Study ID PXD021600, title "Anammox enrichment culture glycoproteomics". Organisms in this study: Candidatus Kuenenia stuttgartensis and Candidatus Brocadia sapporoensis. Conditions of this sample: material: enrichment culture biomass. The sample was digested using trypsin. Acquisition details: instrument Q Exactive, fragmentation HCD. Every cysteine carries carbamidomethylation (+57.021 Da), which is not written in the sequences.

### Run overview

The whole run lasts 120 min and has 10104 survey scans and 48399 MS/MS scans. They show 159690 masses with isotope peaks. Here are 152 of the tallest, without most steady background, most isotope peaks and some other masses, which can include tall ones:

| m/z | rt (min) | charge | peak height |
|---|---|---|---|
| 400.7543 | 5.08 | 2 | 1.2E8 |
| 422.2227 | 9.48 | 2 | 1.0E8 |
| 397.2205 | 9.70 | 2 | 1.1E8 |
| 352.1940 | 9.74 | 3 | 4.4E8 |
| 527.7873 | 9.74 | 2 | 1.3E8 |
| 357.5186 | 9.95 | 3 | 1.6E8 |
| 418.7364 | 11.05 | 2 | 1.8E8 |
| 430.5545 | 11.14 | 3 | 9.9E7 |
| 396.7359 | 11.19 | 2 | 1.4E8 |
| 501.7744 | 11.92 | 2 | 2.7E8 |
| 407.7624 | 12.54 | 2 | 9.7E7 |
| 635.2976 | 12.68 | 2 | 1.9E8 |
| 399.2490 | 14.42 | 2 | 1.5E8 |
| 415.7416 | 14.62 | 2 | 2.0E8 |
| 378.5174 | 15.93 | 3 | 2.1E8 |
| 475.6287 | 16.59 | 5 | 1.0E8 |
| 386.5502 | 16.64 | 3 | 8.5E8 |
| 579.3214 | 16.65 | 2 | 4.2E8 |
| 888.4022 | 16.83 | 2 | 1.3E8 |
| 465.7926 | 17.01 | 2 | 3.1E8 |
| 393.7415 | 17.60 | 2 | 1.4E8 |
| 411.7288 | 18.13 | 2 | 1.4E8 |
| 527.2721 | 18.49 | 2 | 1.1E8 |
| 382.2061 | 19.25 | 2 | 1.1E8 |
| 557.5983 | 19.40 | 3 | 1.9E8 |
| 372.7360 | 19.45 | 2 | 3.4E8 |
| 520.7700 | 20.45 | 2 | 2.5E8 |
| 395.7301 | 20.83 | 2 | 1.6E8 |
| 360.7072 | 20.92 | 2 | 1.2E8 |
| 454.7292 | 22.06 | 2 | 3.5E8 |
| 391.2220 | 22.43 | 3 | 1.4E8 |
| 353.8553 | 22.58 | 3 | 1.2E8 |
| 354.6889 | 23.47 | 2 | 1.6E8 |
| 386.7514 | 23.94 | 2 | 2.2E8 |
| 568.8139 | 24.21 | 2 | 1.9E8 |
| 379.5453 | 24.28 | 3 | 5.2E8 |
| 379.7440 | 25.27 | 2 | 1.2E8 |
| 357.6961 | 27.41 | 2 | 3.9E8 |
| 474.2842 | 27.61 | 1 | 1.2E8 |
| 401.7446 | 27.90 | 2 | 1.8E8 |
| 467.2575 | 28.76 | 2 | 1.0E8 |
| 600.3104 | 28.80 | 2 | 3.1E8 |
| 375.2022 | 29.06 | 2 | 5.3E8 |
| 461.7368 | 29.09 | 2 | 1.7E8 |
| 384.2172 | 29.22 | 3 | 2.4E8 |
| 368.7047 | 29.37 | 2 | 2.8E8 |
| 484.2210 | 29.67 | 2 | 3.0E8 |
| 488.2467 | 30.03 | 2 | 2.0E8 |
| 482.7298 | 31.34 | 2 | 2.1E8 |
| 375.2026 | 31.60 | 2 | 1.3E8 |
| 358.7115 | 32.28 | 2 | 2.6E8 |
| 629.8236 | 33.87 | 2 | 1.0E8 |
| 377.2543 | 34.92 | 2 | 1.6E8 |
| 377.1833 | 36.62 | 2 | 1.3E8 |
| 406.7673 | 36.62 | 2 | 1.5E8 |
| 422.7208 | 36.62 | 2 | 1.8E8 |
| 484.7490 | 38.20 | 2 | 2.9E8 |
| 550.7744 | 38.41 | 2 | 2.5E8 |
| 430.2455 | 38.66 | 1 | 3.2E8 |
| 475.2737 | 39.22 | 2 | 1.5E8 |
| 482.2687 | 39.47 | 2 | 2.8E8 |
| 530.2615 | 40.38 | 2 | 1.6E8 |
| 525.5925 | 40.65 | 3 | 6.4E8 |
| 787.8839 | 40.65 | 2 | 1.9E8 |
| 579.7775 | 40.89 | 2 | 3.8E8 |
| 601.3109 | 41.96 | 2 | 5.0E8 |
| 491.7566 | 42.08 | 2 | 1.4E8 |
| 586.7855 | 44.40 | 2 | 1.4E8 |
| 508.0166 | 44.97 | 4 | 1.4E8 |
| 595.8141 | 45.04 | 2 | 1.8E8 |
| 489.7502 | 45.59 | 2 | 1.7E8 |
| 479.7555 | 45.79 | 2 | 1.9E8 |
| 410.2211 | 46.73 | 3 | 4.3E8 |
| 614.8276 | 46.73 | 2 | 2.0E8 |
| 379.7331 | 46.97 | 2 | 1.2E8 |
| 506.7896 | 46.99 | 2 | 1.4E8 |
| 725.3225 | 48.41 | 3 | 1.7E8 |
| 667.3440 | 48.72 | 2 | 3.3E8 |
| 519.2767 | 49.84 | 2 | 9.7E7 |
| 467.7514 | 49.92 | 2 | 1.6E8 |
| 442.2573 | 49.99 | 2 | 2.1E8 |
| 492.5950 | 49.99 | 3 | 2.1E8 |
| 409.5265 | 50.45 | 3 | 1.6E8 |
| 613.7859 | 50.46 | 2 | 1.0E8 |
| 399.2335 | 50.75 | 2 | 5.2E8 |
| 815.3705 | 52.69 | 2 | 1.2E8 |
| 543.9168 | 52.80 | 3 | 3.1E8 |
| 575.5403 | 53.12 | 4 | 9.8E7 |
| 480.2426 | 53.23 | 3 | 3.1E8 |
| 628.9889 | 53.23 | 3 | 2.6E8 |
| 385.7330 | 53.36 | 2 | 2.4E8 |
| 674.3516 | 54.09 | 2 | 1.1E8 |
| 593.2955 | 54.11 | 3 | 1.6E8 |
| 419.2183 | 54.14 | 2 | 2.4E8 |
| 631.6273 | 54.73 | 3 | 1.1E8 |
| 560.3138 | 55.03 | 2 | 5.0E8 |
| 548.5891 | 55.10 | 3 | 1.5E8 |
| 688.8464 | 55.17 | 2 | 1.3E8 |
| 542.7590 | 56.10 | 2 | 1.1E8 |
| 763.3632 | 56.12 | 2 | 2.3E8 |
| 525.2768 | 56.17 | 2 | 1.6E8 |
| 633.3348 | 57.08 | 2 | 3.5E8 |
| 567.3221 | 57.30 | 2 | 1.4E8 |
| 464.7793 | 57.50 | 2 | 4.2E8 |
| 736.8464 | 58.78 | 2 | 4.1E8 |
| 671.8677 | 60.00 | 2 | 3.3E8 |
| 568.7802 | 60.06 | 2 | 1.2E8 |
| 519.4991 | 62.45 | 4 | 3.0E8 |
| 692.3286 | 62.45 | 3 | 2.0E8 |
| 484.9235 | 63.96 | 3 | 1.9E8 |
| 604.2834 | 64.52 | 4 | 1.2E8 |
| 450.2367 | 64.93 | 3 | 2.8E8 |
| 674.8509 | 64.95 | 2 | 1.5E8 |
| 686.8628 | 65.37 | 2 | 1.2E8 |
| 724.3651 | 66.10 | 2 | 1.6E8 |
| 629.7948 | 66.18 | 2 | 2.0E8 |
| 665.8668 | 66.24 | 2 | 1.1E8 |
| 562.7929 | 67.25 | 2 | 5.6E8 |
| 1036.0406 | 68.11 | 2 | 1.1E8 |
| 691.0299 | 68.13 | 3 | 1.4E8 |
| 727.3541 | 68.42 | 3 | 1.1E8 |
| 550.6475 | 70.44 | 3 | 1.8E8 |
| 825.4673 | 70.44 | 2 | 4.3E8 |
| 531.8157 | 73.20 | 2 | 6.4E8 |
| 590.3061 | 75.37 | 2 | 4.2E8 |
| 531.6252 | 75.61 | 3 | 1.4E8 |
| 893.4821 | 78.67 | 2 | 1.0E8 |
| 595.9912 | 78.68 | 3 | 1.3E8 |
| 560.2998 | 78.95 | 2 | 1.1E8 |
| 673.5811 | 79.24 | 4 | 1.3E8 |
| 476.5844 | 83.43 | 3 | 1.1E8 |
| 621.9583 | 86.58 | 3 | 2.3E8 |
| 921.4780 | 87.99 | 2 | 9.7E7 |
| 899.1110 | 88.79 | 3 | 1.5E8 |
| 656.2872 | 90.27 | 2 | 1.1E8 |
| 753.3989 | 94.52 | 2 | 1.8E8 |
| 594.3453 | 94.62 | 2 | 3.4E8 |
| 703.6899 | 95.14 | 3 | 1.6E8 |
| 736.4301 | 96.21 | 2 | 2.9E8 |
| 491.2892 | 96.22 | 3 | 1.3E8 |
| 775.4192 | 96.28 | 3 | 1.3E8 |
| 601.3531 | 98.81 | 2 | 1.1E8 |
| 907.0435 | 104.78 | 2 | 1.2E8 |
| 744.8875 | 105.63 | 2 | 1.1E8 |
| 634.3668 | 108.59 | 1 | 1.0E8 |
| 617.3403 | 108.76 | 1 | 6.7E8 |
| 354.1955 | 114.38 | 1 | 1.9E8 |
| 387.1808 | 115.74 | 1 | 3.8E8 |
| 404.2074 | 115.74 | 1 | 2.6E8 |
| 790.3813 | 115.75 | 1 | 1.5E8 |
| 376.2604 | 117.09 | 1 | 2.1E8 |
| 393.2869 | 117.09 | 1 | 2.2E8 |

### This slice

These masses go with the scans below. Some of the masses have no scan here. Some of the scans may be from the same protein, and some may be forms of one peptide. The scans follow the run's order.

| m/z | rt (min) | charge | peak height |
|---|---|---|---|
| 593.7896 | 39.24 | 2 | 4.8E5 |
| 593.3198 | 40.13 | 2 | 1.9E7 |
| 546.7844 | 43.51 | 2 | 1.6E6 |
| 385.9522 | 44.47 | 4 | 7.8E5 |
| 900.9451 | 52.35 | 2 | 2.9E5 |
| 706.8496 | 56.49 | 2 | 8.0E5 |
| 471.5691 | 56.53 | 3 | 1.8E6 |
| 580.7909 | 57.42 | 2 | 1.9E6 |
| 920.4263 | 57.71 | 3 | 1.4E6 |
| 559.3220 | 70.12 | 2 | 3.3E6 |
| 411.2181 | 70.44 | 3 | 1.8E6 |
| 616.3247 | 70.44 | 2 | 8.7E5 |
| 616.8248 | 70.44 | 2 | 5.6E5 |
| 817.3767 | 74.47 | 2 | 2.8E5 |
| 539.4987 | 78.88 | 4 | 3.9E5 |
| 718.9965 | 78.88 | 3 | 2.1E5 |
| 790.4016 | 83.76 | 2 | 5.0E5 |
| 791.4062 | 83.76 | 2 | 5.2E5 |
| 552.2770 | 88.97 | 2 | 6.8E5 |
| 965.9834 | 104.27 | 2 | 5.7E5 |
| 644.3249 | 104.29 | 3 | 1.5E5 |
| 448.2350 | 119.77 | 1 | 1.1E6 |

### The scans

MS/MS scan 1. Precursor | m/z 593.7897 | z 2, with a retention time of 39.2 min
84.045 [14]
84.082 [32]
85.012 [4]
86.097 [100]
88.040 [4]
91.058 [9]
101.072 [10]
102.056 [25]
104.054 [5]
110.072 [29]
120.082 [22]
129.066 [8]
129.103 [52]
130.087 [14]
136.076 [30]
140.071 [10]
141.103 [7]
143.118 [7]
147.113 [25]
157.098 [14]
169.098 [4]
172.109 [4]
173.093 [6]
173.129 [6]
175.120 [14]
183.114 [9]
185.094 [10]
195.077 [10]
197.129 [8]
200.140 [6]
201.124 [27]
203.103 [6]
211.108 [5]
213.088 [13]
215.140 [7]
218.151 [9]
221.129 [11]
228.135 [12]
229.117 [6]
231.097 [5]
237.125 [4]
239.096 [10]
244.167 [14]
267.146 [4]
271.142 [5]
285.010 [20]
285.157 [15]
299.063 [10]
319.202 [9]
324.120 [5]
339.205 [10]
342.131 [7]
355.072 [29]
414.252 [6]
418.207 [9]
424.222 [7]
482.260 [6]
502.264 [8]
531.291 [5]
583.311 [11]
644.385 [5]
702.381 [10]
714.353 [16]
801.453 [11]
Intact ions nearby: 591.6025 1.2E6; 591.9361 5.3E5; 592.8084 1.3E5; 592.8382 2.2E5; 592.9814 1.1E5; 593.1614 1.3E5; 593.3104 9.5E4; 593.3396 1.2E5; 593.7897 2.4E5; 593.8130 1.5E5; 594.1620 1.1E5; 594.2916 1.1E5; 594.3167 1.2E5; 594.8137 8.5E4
Ranking:
1. ETEIMTYTAK (confidence 99%)
Protein: superoxide dismutase (sod, Q1PY88, Kuenenia stuttgartiensis)
Peak annotations: {"84.045": "immonium E-H2O", "84.082": "immonium K-NH3", "86.097": "immonium L/I", "102.056": "a1", "104.054": "immonium M", "129.103": "y1-H2O", "130.087": "y1-NH3", "136.076": "immonium Y", "147.113": "y1", "200.140": "y2-H2O", "201.124": "y2-NH3", "203.103": "a2", "213.088": "b2-H2O", "218.151": "y2", "231.097": "b2", "319.202": "y3", "342.131": "b3-H2O", "482.260": "y4", "583.311": "y5", "714.353": "y6"}

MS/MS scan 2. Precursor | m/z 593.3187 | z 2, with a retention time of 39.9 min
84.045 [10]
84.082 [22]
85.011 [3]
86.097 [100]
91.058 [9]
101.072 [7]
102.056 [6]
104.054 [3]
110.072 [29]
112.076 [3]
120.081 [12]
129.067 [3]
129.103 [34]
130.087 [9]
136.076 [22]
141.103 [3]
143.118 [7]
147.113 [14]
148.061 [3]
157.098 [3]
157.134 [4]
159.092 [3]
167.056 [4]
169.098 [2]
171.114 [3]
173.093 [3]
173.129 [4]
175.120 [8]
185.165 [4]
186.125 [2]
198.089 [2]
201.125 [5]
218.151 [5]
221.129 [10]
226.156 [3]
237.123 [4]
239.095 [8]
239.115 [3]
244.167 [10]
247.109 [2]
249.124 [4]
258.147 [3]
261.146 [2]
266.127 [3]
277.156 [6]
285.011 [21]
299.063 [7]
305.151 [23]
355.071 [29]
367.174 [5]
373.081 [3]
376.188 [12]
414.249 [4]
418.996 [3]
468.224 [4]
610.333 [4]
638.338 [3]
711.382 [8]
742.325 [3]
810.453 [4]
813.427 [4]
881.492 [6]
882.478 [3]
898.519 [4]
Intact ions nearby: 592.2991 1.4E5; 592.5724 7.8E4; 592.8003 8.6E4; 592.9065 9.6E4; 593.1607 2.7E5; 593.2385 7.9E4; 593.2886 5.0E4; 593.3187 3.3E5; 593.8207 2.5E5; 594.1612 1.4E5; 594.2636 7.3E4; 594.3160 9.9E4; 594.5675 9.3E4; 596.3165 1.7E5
Ranking: no reliable match

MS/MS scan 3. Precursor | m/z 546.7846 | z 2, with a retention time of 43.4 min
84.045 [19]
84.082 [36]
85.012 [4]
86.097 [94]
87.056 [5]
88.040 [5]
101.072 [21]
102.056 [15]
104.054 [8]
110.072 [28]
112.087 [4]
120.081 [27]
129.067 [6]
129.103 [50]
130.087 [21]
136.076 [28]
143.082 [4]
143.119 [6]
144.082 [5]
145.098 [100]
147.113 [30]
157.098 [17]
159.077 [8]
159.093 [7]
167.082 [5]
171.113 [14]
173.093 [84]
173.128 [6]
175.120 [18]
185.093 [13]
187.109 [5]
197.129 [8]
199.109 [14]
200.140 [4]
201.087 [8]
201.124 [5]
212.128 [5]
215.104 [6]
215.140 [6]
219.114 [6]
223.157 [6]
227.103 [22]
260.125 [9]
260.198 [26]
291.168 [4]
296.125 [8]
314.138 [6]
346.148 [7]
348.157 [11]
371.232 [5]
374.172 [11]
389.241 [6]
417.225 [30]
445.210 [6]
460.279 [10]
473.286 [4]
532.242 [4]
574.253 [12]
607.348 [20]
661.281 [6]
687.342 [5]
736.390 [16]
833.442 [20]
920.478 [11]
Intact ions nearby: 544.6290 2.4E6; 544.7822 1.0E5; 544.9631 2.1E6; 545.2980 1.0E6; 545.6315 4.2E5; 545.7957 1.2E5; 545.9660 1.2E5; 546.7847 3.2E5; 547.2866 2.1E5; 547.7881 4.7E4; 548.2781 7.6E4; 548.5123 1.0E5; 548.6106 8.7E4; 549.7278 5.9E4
Ranking:
1. TASPEFAELK (confidence 99%)
Protein: superoxide dismutase (sod, Q1PY88, Kuenenia stuttgartiensis)
Peak annotations: {"84.045": "immonium E-H2O", "84.082": "immonium K-NH3", "86.097": "immonium L/I", "102.056": "immonium E", "120.081": "immonium F", "129.103": "y1-H2O", "130.087": "y1-NH3", "145.098": "a2", "147.113": "y1", "157.098": "int SP-CO", "159.077": "int AS", "167.082": "int SP-H2O", "173.093": "b2", "185.093": "int SP", "199.109": "int PE-CO", "201.087": "int AE", "219.114": "int FA", "227.103": "int PE", "260.125": "b3", "260.198": "y2", "296.125": "int SPE-H2O", "314.138": "int SPE", "348.157": "int EFA", "371.232": "y3-H2O", "374.172": "int PEF", "389.241": "y3", "417.225": "y7++", "445.210": "int PEFA", "460.279": "y4", "574.253": "int PEFAE", "607.348": "y5", "687.342": "int PEFAEL", "736.390": "y6", "833.442": "y7", "920.478": "y8"}

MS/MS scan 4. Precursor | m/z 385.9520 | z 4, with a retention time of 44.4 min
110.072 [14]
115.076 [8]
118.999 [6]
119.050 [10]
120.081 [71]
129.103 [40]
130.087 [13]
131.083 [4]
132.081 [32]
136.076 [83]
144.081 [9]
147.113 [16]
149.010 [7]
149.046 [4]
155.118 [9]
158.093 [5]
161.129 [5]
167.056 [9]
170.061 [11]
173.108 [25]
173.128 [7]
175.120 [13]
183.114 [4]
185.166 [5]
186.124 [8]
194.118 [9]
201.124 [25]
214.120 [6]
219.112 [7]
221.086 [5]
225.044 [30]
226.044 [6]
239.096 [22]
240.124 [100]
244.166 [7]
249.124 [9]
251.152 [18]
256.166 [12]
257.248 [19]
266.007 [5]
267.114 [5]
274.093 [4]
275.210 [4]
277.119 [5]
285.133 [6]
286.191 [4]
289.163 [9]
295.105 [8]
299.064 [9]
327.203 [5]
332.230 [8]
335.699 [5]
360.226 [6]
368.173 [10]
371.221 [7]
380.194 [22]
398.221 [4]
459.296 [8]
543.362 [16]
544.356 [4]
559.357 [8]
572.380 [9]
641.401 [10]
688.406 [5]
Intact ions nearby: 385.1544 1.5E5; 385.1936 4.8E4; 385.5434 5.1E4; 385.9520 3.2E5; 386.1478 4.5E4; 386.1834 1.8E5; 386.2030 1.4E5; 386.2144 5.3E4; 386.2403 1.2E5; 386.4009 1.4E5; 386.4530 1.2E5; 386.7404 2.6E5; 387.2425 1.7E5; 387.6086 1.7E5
Ranking:
1. LHEYYFENLGKK (confidence 99%)
Protein: superoxide dismutase (sod, Q1PY88, Kuenenia stuttgartiensis)
Peak annotations: {"110.072": "immonium H", "120.081": "immonium F", "129.103": "y1-H2O", "130.087": "y1-NH3", "136.076": "immonium Y", "147.113": "y1", "251.152": "b2", "275.210": "y2", "332.230": "y3", "335.699": "y6-H2O++", "380.194": "b3", "559.357": "y5", "688.406": "y6"}

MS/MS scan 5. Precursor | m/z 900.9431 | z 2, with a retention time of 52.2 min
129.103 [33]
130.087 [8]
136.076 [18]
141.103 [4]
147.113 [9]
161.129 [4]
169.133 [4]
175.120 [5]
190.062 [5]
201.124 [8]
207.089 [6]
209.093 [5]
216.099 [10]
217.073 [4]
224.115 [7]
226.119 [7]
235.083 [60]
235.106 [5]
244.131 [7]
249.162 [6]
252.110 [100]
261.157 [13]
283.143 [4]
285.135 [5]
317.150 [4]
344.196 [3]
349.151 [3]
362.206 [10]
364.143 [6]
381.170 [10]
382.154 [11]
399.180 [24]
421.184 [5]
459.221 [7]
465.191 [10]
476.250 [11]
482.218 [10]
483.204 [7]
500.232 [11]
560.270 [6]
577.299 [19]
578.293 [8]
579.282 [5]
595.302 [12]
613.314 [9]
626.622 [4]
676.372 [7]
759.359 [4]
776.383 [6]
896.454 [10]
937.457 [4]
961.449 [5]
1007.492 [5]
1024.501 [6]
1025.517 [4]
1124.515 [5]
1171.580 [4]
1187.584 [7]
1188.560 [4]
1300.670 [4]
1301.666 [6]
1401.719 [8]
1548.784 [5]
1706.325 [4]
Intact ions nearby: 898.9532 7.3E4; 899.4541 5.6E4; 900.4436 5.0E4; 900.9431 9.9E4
Ranking:
1. NHFTLYQGYVTNTNK at M+1 (confidence 99%)
Protein: superoxide dismutase (sod, Q1PY88, Kuenenia stuttgartiensis)
Peak annotations: {"129.103": "y1-H2O", "130.087": "y1-NH3", "136.076": "immonium Y", "147.113": "y1", "201.124": "int VT", "216.099": "int TN", "224.115": "a2", "235.083": "b2-NH3", "244.131": "y2-NH3", "252.110": "b2", "261.157": "y2", "285.135": "int HF", "317.150": "int TNT", "344.196": "y3-H2O", "349.151": "int YQG", "362.206": "y3", "381.170": "b3-H2O", "382.154": "b3-NH3", "399.180": "b3", "459.221": "y4-NH3", "476.250": "y4", "482.218": "b4-H2O", "483.204": "b4-NH3", "500.232": "b4", "560.270": "y5-NH3", "577.299": "y5", "595.302": "b5-H2O", "613.314": "b5", "676.372": "y6", "759.359": "b6-NH3", "776.383": "b6", "896.454": "y8", "961.449": "b8", "1007.492": "y9-NH3", "1024.501": "y9", "1124.515": "b9", "1187.584": "y10", "1300.670": "y11", "1301.666": "y11 13C", "1401.719": "y12", "1548.784": "y13"}

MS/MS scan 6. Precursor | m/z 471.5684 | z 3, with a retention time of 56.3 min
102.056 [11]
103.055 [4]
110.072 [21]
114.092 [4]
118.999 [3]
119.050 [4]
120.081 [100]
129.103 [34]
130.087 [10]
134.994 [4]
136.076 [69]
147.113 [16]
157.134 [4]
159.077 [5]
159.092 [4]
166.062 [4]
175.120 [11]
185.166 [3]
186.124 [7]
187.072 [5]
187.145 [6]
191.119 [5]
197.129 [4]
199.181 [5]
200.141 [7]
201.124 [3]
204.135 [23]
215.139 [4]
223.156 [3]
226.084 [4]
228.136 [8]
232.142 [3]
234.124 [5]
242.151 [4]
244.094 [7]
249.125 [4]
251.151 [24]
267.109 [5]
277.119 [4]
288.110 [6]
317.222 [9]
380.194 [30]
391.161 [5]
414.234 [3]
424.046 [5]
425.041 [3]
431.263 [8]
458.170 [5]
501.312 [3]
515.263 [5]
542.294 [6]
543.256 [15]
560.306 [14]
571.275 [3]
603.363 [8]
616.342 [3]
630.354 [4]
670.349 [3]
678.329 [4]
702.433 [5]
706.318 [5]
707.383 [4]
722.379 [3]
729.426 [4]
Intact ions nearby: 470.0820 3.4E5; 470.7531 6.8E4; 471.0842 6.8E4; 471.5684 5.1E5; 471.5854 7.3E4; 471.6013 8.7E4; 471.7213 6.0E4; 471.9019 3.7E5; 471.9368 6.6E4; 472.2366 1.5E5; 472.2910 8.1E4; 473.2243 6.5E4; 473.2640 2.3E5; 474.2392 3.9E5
Relative to scan 4, this peptide measures about 128.10 Da lighter. Recurring here: scan 4's b2, b3 and y1. Moved by the same mass: that scan's y3 to 204.135 (y2 here), y5 to 431.263 (y4 here), y6 to 560.306 (y5 here).
Ranking:
1. LHEYYFENLGK (confidence 99%)
Protein: superoxide dismutase (sod, Q1PY88, Kuenenia stuttgartiensis)
Peak annotations: {"102.056": "immonium E", "110.072": "immonium H", "120.081": "immonium F", "129.103": "y1-H2O", "130.087": "y1-NH3", "136.076": "immonium Y", "147.113": "y1", "186.124": "y2-H2O", "200.141": "int NL-CO", "204.135": "y2", "223.156": "a2", "226.084": "int EN-H2O", "228.136": "int NL", "244.094": "int EN", "249.125": "int FE-CO", "251.151": "b2", "267.109": "int HE", "277.119": "int FE", "317.222": "y3", "380.194": "b3", "391.161": "int FEN", "414.234": "y4-NH3", "431.263": "y4", "515.263": "a4", "542.294": "y5-H2O", "543.256": "b4", "560.306": "y5", "678.329": "a5", "706.318": "b5"}

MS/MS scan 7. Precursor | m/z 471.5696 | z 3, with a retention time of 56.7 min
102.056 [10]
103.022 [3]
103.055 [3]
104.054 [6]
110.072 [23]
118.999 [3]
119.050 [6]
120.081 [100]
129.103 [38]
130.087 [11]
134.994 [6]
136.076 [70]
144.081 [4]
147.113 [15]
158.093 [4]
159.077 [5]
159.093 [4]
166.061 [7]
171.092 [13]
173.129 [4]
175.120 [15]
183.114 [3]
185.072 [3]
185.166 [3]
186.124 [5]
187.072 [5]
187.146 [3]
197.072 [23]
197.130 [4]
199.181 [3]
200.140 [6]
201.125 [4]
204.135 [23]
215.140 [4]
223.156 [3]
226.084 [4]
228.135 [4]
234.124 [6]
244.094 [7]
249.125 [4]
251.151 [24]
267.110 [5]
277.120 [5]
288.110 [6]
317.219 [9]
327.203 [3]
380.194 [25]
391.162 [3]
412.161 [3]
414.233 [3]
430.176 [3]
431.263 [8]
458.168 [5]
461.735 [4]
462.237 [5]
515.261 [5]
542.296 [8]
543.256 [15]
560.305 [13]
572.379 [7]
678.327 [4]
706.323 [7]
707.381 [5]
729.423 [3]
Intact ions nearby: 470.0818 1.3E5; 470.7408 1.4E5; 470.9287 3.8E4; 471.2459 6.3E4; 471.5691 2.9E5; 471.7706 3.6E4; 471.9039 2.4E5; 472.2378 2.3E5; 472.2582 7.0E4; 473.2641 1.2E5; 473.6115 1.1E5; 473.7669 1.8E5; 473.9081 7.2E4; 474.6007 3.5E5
Same precursor as scan 6 and at about the same time. Recurring here: that scan's b3, b4, b5, y1, y2, y3, y4 and y5.
Ranking:
1. LHEYYFENLGK (confidence 99%)
Protein: superoxide dismutase (sod, Q1PY88, Kuenenia stuttgartiensis)
Peak annotations: {"102.056": "immonium E", "110.072": "immonium H", "120.081": "immonium F", "129.103": "y1-H2O", "130.087": "y1-NH3", "136.076": "immonium Y", "147.113": "y1", "186.124": "y2-H2O", "200.140": "int NL-CO", "204.135": "y2", "223.156": "a2", "226.084": "int EN-H2O", "228.135": "int NL", "244.094": "int EN", "249.125": "int FE-CO", "251.151": "b2", "267.110": "int HE", "277.120": "int FE", "317.219": "y3", "380.194": "b3", "391.162": "int FEN", "412.161": "int HEY-H2O", "414.233": "y4-NH3", "430.176": "int HEY", "431.263": "y4", "515.261": "a4", "542.296": "y5-H2O", "543.256": "b4", "560.305": "y5", "678.327": "a5", "706.323": "b5", "707.381": "y6"}

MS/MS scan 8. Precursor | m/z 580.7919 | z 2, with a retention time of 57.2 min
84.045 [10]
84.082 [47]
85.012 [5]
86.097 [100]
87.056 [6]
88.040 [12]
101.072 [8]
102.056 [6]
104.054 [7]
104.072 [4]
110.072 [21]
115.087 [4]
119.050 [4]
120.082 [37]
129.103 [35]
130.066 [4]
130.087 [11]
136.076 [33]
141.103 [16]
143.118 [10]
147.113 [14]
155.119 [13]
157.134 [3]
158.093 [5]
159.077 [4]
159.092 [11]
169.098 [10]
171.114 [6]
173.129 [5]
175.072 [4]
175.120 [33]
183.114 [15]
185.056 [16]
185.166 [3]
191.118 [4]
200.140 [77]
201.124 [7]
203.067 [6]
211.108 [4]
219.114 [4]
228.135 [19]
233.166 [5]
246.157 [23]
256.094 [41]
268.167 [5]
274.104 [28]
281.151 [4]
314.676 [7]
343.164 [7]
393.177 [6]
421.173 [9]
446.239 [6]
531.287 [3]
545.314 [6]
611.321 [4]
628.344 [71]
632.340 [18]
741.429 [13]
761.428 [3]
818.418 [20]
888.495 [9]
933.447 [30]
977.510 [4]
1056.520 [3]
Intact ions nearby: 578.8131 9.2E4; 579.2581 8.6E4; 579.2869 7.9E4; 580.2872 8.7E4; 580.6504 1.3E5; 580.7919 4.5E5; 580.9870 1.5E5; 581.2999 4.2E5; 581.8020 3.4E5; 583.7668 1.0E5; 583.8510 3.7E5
Ranking:
1. NIDWSVAEAR (confidence 99%)
Protein: superoxide dismutase (sod, Q1PY88, Kuenenia stuttgartiensis)
Peak annotations: {"84.045": "immonium E-H2O", "86.097": "immonium L/I", "87.056": "a1", "88.040": "immonium D", "102.056": "immonium E", "158.093": "y1-NH3", "159.092": "immonium W", "175.120": "y1", "200.140": "a2", "211.108": "b2-NH3", "228.135": "b2", "246.157": "y2", "343.164": "b3", "446.239": "y4", "632.340": "y6", "818.418": "y7", "933.447": "y8"}
Likely also present: DSAFIPAVGER (2+, m/z 581.30): b2 203.067, b3 274.104, b4 421.173, y6 628.344, y7 741.429, y8 888.495

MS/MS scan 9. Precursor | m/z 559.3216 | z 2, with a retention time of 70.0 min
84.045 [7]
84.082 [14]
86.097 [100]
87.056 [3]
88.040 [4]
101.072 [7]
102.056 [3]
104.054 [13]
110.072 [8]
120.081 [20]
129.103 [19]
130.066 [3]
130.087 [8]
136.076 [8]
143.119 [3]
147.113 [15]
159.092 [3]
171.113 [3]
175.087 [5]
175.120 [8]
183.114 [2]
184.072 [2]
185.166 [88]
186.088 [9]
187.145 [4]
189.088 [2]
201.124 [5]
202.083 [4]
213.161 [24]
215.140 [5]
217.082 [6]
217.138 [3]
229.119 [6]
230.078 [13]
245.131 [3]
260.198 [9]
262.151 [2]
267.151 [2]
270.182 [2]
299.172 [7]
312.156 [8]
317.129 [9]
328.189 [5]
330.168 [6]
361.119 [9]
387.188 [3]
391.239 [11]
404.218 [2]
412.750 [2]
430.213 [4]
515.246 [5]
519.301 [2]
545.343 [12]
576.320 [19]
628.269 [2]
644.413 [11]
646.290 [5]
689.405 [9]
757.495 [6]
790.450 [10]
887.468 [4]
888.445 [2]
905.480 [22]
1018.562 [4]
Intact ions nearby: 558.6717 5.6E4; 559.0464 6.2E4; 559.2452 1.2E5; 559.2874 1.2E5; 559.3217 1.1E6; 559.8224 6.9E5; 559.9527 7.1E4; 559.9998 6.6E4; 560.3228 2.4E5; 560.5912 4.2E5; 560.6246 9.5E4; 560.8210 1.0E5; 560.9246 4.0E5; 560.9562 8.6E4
Ranking:
1. VLDTLGQMLK (confidence 99%)
Protein: superoxide dismutase (sod, Q1PY88, Kuenenia stuttgartiensis)
Peak annotations: {"84.045": "immonium Q-NH3", "84.082": "immonium K-NH3", "86.097": "immonium L/I", "88.040": "immonium D", "101.072": "immonium Q", "104.054": "immonium M", "129.103": "y1-H2O", "130.087": "y1-NH3", "143.119": "int LG-CO", "147.113": "y1", "171.113": "int LG", "185.166": "a2", "186.088": "int GQ", "187.145": "int TL-CO", "189.088": "int DT-CO", "201.124": "int LD-CO", "213.161": "b2", "215.140": "int TL", "217.082": "int DT", "217.138": "int ML-CO", "229.119": "int LD", "245.131": "int ML", "260.198": "y2", "299.172": "int LGQ", "312.156": "int LDT-H2O", "317.129": "int GQM", "328.189": "b3", "330.168": "int LDT", "387.188": "int DTLG", "391.239": "y3", "430.213": "int LGQM", "519.301": "y4", "576.320": "y5", "689.405": "y6", "790.450": "y7", "887.468": "y8-H2O", "888.445": "y8-NH3", "905.480": "y8", "1018.562": "y9"}
Likely also present: NDMLVGIISR (2+, m/z 559.30): y1 175.120, b2 230.078, y2 262.151, b3 361.119, y5 545.343, y6 644.413, y7 757.495

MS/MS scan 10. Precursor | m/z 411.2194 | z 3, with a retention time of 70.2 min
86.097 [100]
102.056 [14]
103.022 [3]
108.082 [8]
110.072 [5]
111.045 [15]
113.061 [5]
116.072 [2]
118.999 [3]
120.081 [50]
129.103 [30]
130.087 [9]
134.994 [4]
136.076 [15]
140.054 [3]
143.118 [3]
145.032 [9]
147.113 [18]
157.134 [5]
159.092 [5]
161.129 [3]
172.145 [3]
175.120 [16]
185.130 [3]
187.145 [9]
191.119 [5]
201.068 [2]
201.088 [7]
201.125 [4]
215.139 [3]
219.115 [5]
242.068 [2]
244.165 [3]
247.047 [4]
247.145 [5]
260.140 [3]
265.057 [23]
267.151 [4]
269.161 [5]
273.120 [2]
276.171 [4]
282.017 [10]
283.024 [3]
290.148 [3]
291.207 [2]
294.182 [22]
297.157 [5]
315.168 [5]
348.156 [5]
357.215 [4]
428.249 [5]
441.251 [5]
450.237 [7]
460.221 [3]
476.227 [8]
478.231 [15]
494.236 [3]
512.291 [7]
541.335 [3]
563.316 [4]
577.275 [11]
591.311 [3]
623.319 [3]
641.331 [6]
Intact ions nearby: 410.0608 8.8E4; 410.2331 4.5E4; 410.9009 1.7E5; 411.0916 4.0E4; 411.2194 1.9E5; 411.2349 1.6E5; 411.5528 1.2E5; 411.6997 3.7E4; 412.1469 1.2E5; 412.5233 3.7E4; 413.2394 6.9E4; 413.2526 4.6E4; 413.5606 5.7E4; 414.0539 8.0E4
Ranking:
1. KADYIEAFFK (confidence 99%)
Protein: superoxide dismutase (sod, Q1PY88, Kuenenia stuttgartiensis)
Peak annotations: {"86.097": "immonium L/I", "102.056": "immonium E", "120.081": "immonium F", "129.103": "y1-H2O", "130.087": "y1-NH3", "136.076": "immonium Y", "147.113": "y1", "172.145": "a2", "191.119": "int AF-CO", "201.088": "int EA", "219.115": "int AF", "276.171": "y2-H2O", "294.182": "y2", "297.157": "b3-H2O", "315.168": "b3", "348.156": "int EAF", "441.251": "y3", "450.237": "y7-H2O++", "460.221": "b4-H2O", "478.231": "b4", "512.291": "y4", "591.311": "b5", "623.319": "y5-H2O", "641.331": "y5"}

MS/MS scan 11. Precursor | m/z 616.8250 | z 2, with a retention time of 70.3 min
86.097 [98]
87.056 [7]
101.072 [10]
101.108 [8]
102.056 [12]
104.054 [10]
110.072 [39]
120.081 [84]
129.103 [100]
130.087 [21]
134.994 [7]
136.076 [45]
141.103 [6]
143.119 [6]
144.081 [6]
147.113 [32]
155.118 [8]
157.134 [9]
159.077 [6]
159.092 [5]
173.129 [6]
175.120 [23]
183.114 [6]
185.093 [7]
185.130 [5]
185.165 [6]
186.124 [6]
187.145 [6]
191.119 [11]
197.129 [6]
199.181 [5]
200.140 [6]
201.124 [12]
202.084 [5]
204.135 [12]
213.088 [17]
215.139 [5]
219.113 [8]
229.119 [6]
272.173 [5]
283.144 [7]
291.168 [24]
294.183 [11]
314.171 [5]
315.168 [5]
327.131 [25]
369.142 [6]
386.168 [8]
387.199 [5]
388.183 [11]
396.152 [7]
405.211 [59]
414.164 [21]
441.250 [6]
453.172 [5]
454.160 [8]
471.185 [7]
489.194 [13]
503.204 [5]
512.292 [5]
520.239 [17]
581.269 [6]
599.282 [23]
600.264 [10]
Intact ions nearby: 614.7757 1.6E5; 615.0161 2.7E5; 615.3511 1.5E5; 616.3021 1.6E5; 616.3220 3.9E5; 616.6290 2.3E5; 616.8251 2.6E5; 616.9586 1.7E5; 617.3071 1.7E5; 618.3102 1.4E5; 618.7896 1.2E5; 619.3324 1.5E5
Ranking:
1. KADYIEAFFK at M+1 (confidence 80%)
Protein: superoxide dismutase (sod, Q1PY88, Kuenenia stuttgartiensis), if the peptide is right
Peak annotations: {"86.097": "immonium L/I", "101.108": "a1", "102.056": "immonium E", "120.081": "immonium F", "129.103": "y1-H2O", "130.087": "y1-NH3", "136.076": "immonium Y", "147.113": "y1", "183.114": "b2-NH3", "200.140": "b2", "294.183": "y2", "314.171": "int IEA", "315.168": "b3", "387.199": "b7-H2O++", "441.250": "y3", "512.292": "y4"}

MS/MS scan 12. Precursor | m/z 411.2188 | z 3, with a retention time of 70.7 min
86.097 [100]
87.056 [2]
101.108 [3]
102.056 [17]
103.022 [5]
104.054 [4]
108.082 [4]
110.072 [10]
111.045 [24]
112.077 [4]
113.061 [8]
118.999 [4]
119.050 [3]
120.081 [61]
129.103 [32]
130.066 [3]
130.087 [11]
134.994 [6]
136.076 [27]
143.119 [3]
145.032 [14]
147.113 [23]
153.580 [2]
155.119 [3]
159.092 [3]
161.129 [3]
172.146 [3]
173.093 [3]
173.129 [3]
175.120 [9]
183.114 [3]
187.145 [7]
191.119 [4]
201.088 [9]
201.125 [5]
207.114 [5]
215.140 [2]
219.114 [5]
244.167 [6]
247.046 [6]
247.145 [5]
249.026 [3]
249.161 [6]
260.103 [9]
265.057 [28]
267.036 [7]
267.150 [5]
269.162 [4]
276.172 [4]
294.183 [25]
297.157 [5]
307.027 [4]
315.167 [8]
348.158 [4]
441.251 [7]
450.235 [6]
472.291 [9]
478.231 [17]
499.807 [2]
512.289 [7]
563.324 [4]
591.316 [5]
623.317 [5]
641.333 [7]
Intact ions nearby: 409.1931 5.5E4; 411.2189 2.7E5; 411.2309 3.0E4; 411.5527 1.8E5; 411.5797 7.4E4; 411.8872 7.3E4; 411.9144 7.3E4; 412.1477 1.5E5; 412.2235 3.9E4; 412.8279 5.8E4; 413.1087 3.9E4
The same precursor as scan 10 and at about the same time. Shared peaks include scan 10's b3, b4, b5, y1, y2, y3, y4 and y5.
Ranking:
1. KADYIEAFFK (confidence 99%)
Protein: superoxide dismutase (sod, Q1PY88, Kuenenia stuttgartiensis)
Peak annotations: {"86.097": "immonium L/I", "101.108": "a1", "102.056": "immonium E", "120.081": "immonium F", "129.103": "y1-H2O", "130.087": "y1-NH3", "136.076": "immonium Y", "147.113": "y1", "172.146": "a2", "173.093": "int EA-CO", "183.114": "b2-NH3", "191.119": "int AF-CO", "201.088": "int EA", "219.114": "int AF", "276.172": "y2-H2O", "294.183": "y2", "297.157": "b3-H2O", "315.167": "b3", "348.158": "int EAF", "441.251": "y3", "450.235": "y7-H2O++", "478.231": "b4", "512.289": "y4", "563.324": "a5", "591.316": "b5", "623.317": "y5-H2O", "641.333": "y5"}

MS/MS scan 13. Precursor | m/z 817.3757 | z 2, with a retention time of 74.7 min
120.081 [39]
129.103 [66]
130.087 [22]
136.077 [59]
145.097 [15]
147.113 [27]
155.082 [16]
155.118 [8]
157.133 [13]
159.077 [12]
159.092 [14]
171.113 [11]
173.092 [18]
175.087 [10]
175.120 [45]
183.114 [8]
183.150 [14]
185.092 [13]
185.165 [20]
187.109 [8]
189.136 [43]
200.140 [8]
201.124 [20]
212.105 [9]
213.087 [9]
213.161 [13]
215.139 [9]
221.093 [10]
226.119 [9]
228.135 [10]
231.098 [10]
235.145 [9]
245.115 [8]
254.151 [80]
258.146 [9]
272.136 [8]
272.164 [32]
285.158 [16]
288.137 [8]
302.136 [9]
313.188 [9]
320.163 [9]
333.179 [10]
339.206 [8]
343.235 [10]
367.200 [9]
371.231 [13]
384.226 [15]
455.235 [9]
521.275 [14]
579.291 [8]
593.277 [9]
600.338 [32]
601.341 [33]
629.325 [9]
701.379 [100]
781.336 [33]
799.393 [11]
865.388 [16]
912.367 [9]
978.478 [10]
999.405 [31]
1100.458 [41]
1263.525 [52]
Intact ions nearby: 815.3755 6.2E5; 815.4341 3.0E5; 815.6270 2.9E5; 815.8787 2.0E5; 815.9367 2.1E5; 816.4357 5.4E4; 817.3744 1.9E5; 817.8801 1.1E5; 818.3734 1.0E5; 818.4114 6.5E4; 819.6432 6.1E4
Ranking: unidentified

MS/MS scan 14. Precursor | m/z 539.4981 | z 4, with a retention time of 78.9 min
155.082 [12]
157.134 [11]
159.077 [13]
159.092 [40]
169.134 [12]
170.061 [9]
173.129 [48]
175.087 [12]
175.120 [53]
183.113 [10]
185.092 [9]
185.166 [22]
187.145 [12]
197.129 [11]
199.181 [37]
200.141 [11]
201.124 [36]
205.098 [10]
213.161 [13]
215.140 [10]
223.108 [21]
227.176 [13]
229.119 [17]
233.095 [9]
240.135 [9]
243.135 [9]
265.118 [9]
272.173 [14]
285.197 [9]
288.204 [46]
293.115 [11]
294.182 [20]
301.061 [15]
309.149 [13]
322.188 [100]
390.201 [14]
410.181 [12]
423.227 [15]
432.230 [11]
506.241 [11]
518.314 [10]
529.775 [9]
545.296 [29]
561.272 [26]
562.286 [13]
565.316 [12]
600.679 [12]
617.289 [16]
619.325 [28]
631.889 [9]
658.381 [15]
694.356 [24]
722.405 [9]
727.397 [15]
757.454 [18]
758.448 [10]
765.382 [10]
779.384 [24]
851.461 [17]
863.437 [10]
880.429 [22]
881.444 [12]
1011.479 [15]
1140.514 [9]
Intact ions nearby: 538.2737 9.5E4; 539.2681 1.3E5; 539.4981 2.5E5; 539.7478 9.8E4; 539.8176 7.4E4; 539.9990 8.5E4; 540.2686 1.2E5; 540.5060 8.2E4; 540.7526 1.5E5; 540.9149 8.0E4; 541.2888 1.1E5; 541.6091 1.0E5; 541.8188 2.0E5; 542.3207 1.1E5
Ranking:
1. KMTAEFGSYEMWEKDFR (confidence 99%)
Protein: superoxide dismutase (sod, Q1PY88, Kuenenia stuttgartiensis)
Peak annotations: {"159.092": "immonium W", "175.120": "y1", "322.188": "y2", "432.230": "b4", "506.241": "y7++", "561.272": "b5", "565.316": "y4", "694.356": "y5", "880.429": "y6", "1011.479": "y7", "1140.514": "y8"}

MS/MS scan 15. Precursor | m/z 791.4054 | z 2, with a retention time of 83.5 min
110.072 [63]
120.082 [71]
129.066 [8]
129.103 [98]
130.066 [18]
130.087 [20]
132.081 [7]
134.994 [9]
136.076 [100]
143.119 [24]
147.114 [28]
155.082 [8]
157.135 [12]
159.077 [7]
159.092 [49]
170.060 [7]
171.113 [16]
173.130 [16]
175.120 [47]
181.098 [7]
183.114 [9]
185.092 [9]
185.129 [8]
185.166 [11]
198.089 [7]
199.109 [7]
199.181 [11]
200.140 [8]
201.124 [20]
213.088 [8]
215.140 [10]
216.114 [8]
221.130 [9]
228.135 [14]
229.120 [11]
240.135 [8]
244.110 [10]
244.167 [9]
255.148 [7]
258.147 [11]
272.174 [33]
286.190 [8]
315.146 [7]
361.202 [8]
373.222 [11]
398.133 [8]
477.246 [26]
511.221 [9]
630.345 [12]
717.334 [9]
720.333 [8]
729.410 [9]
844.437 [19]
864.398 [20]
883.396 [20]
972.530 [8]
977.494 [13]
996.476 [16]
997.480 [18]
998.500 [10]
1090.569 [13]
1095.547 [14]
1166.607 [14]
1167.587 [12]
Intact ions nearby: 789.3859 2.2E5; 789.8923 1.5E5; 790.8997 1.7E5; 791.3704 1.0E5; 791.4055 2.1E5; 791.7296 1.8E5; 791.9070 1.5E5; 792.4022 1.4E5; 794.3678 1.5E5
Ranking:
1. GIGWAVLYQDSASGR at M+2 (confidence 99%)
Protein: superoxide dismutase (sod, Q1PY88, Kuenenia stuttgartiensis)
Peak annotations: {"136.076": "immonium Y", "143.119": "a2", "159.092": "immonium W", "171.113": "b2", "175.120": "y1", "200.140": "a3", "228.135": "b3", "315.146": "int GWA", "477.246": "y5", "720.333": "y7", "883.396": "y8", "996.476": "y9", "997.480": "y9 13C", "1095.547": "y10"}

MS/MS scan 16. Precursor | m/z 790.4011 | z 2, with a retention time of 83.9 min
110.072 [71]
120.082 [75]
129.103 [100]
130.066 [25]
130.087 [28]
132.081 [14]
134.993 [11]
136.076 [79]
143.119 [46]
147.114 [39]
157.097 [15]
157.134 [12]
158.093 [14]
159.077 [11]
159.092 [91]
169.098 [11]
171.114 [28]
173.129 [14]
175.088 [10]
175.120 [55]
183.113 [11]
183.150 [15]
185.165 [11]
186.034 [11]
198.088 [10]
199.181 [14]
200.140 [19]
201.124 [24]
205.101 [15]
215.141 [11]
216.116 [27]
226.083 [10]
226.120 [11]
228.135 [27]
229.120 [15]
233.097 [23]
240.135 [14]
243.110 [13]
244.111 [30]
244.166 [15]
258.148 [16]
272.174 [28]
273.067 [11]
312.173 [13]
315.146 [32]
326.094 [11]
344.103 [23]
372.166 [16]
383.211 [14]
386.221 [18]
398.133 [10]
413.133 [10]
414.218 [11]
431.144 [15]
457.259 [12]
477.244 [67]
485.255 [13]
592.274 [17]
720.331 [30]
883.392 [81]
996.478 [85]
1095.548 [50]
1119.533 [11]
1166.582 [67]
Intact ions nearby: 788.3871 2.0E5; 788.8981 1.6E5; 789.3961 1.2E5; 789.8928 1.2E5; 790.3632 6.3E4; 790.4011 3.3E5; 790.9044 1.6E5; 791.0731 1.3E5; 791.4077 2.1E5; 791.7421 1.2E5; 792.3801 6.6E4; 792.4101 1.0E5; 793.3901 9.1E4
Ranking:
1. GIGWAVLYQDSASGR (confidence 99%)
Protein: superoxide dismutase (sod, Q1PY88, Kuenenia stuttgartiensis)
Peak annotations: {"136.076": "immonium Y", "143.119": "a2", "158.093": "y1-NH3", "159.077": "int SA", "159.092": "immonium W", "171.114": "b2", "175.120": "y1", "200.140": "a3", "216.116": "int GW-CO", "228.135": "b3", "244.111": "int GW", "315.146": "int GWA", "386.221": "a4", "414.218": "b4", "457.259": "a5", "477.244": "y5", "485.255": "b5", "592.274": "y6", "720.331": "y7", "883.392": "y8", "996.478": "y9", "1095.548": "y10", "1166.582": "y11"}

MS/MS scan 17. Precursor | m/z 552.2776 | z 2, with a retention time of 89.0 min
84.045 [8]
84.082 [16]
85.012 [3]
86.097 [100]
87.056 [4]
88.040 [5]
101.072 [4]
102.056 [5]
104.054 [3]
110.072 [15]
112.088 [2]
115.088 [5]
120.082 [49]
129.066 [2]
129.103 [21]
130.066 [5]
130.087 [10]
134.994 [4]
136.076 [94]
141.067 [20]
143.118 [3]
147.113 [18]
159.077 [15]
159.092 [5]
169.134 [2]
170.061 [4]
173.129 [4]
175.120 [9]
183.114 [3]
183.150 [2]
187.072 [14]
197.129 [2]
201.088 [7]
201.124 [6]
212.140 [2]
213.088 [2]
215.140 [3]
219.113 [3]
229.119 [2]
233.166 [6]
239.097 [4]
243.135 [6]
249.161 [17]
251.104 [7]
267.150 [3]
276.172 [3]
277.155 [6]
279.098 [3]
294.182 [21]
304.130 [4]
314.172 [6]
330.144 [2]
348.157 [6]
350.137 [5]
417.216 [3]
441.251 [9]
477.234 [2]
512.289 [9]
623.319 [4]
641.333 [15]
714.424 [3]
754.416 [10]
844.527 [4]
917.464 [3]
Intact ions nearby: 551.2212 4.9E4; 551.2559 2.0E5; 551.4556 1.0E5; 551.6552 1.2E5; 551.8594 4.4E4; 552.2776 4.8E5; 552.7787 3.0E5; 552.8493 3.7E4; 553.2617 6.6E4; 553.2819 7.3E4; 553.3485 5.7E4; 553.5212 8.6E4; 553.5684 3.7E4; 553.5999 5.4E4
Relative to scan 12, the neutral mass is about 128.09 Da lighter. The peaks in common include that scan's y1, y2, y3, y4 and y5. Moved by the same mass: scan 12's b3 to 187.072 (b2 here), b4 to 350.137 (b3 here).
Ranking:
1. ADYIEAFFK (confidence 99%)
Protein: superoxide dismutase (sod, Q1PY88, Kuenenia stuttgartiensis)
Peak annotations: {"84.045": "immonium E-H2O", "84.082": "immonium K-NH3", "86.097": "immonium L/I", "88.040": "immonium D", "102.056": "immonium E", "120.082": "immonium F", "129.103": "y1-H2O", "130.087": "y1-NH3", "136.076": "immonium Y", "147.113": "y1", "159.077": "a2", "187.072": "b2", "201.088": "int EA", "215.140": "int IE-CO", "219.113": "int AF", "243.135": "int IE", "251.104": "int DY-CO", "276.172": "y2-H2O", "277.155": "y2-NH3", "279.098": "int DY", "294.182": "y2", "314.172": "int IEA", "330.144": "int EAF-H2O", "348.157": "int EAF", "350.137": "b3", "441.251": "y3", "477.234": "int YIEA", "512.289": "y4", "623.319": "y5-H2O", "641.333": "y5", "754.416": "y6"}

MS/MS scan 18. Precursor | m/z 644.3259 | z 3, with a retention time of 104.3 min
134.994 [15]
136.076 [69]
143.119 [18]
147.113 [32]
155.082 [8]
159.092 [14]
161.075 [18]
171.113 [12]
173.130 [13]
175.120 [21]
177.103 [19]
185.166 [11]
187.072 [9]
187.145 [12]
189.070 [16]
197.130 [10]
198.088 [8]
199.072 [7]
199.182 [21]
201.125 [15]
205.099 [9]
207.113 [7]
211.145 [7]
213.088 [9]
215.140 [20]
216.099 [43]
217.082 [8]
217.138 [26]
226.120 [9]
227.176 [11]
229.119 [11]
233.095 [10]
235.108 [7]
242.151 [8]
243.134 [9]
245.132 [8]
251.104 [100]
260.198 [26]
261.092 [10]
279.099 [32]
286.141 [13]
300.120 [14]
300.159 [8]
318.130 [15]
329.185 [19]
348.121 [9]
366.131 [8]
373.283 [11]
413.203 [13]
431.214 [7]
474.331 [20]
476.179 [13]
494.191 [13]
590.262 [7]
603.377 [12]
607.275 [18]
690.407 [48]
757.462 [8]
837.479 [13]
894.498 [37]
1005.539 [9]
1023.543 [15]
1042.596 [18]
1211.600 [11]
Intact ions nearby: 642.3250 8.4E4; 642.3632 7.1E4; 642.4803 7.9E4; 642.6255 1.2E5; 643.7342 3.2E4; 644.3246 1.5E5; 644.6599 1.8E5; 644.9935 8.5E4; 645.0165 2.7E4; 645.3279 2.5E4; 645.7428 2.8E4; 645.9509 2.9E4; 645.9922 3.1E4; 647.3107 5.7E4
Ranking:
1. DYSQLIGMEGFSETLLK (confidence 99%)
Protein: superoxide dismutase (sod, Q1PY88, Kuenenia stuttgartiensis)
Peak annotations: {"136.076": "immonium Y", "143.119": "int IG-CO", "147.113": "y1", "161.075": "int GM-CO", "171.113": "int IG", "177.103": "int GF-CO", "187.072": "int EG", "187.145": "y3++", "189.070": "int GM", "197.130": "int TL-H2O", "198.088": "int SQ-H2O", "199.072": "int SE-H2O", "199.182": "int LI-CO", "205.099": "int GF", "207.113": "int FS-CO", "215.140": "int TL", "216.099": "int SQ", "217.082": "int SE", "227.176": "int LI", "235.108": "int FS", "242.151": "int QL", "251.104": "a2", "260.198": "y2", "261.092": "b2-H2O", "279.099": "b2", "300.120": "int SET-H2O", "318.130": "int SET", "329.185": "int SQL", "348.121": "b3-H2O", "366.131": "b3", "373.283": "y3", "431.214": "int SETL", "474.331": "y4", "476.179": "b4-H2O", "494.191": "b4", "603.377": "y5", "607.275": "b5", "690.407": "y6", "837.479": "y7", "894.498": "y8", "1005.539": "y9-H2O", "1023.543": "y9", "1211.600": "y11"}

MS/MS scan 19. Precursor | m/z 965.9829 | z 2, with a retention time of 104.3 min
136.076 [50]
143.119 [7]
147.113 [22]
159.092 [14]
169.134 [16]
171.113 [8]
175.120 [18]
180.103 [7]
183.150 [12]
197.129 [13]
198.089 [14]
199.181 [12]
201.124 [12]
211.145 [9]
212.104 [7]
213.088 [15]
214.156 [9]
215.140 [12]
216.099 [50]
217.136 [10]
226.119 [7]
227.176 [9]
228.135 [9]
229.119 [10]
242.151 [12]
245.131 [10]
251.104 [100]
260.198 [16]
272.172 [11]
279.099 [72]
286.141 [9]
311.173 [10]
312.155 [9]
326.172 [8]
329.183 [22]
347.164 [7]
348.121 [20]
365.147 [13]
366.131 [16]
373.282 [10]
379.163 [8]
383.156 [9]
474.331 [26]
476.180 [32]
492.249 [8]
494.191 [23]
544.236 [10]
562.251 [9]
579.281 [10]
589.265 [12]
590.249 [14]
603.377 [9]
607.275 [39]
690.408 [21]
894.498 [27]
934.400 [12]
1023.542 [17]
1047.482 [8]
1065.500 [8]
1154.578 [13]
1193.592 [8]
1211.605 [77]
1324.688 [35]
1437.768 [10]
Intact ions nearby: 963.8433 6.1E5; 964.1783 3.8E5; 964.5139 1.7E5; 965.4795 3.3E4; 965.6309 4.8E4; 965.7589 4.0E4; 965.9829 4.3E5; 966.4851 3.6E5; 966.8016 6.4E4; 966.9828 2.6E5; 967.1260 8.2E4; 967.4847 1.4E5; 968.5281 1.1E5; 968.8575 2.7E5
Same neutral mass as scan 18, in a different charge state and at about the same time. Recurring here: scan 18's y2, y3, y4, y5, y6, y8, y9 and y11.
Ranking:
1. DYSQLIGMEGFSETLLK (confidence 99%)
Protein: superoxide dismutase (sod, Q1PY88, Kuenenia stuttgartiensis)
Peak annotations: {"136.076": "immonium Y", "143.119": "int IG-CO", "147.113": "y1", "171.113": "int IG", "197.129": "int TL-H2O", "198.089": "int SQ-H2O", "199.181": "int LI-CO", "214.156": "int QL-CO", "215.140": "int TL", "216.099": "int SQ", "227.176": "int LI", "242.151": "int QL", "251.104": "a2", "260.198": "y2", "279.099": "b2", "311.173": "int SQL-H2O", "329.183": "int SQL", "348.121": "b3-H2O", "366.131": "b3", "373.282": "y3", "379.163": "int YSQ", "474.331": "y4", "476.180": "b4-H2O", "492.249": "int YSQL", "494.191": "b4", "579.281": "a5", "589.265": "b5-H2O", "590.249": "b5-NH3", "603.377": "y5", "607.275": "b5", "690.408": "y6", "894.498": "y8", "1023.542": "y9", "1154.578": "y10", "1193.592": "y11-H2O", "1211.605": "y11", "1324.688": "y12", "1437.768": "y13"}

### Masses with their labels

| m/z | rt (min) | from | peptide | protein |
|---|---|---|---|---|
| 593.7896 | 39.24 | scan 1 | ETEIMTYTAK | sod |
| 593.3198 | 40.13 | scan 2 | not assigned | - |
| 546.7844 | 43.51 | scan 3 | TASPEFAELK | sod |
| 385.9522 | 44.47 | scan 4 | LHEYYFENLGKK | sod |
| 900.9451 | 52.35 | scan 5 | NHFTLYQGYVTNTNK at M+1 | sod |
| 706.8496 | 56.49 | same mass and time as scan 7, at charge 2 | LHEYYFENLGK | sod |
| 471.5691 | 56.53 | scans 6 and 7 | LHEYYFENLGK | sod |
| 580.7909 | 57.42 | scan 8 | NIDWSVAEAR | sod |
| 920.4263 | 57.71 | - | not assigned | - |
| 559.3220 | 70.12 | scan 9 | VLDTLGQMLK | sod |
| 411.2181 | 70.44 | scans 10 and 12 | KADYIEAFFK | sod |
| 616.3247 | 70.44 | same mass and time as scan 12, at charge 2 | KADYIEAFFK | sod |
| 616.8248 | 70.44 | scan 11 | KADYIEAFFK at M+1 (uncertain) | sod, if the peptide is right |
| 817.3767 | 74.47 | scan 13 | not assigned | - |
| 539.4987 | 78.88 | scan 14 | KMTAEFGSYEMWEKDFR | sod |
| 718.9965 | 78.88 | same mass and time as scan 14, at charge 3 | KMTAEFGSYEMWEKDFR | sod |
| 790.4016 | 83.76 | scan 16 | GIGWAVLYQDSASGR | sod |
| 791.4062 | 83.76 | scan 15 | GIGWAVLYQDSASGR at M+2 | sod |
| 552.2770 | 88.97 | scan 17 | ADYIEAFFK | sod |
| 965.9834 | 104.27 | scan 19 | DYSQLIGMEGFSETLLK | sod |
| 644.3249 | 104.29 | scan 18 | DYSQLIGMEGFSETLLK | sod |
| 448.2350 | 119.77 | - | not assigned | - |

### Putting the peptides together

- Scans 1, 3, 4, 5, 6, 7, 8, 9, 10, 12, 14, 15, 16, 17, 18 and 19: 12 peptides of superoxide dismutase (sod, Q1PY88, Kuenenia stuttgartiensis). These scans cover residues 33-84, 88-97, 109-120, 133-149, 156-170 and 208-227 of its 229 residues. Scan 11 may belong here too.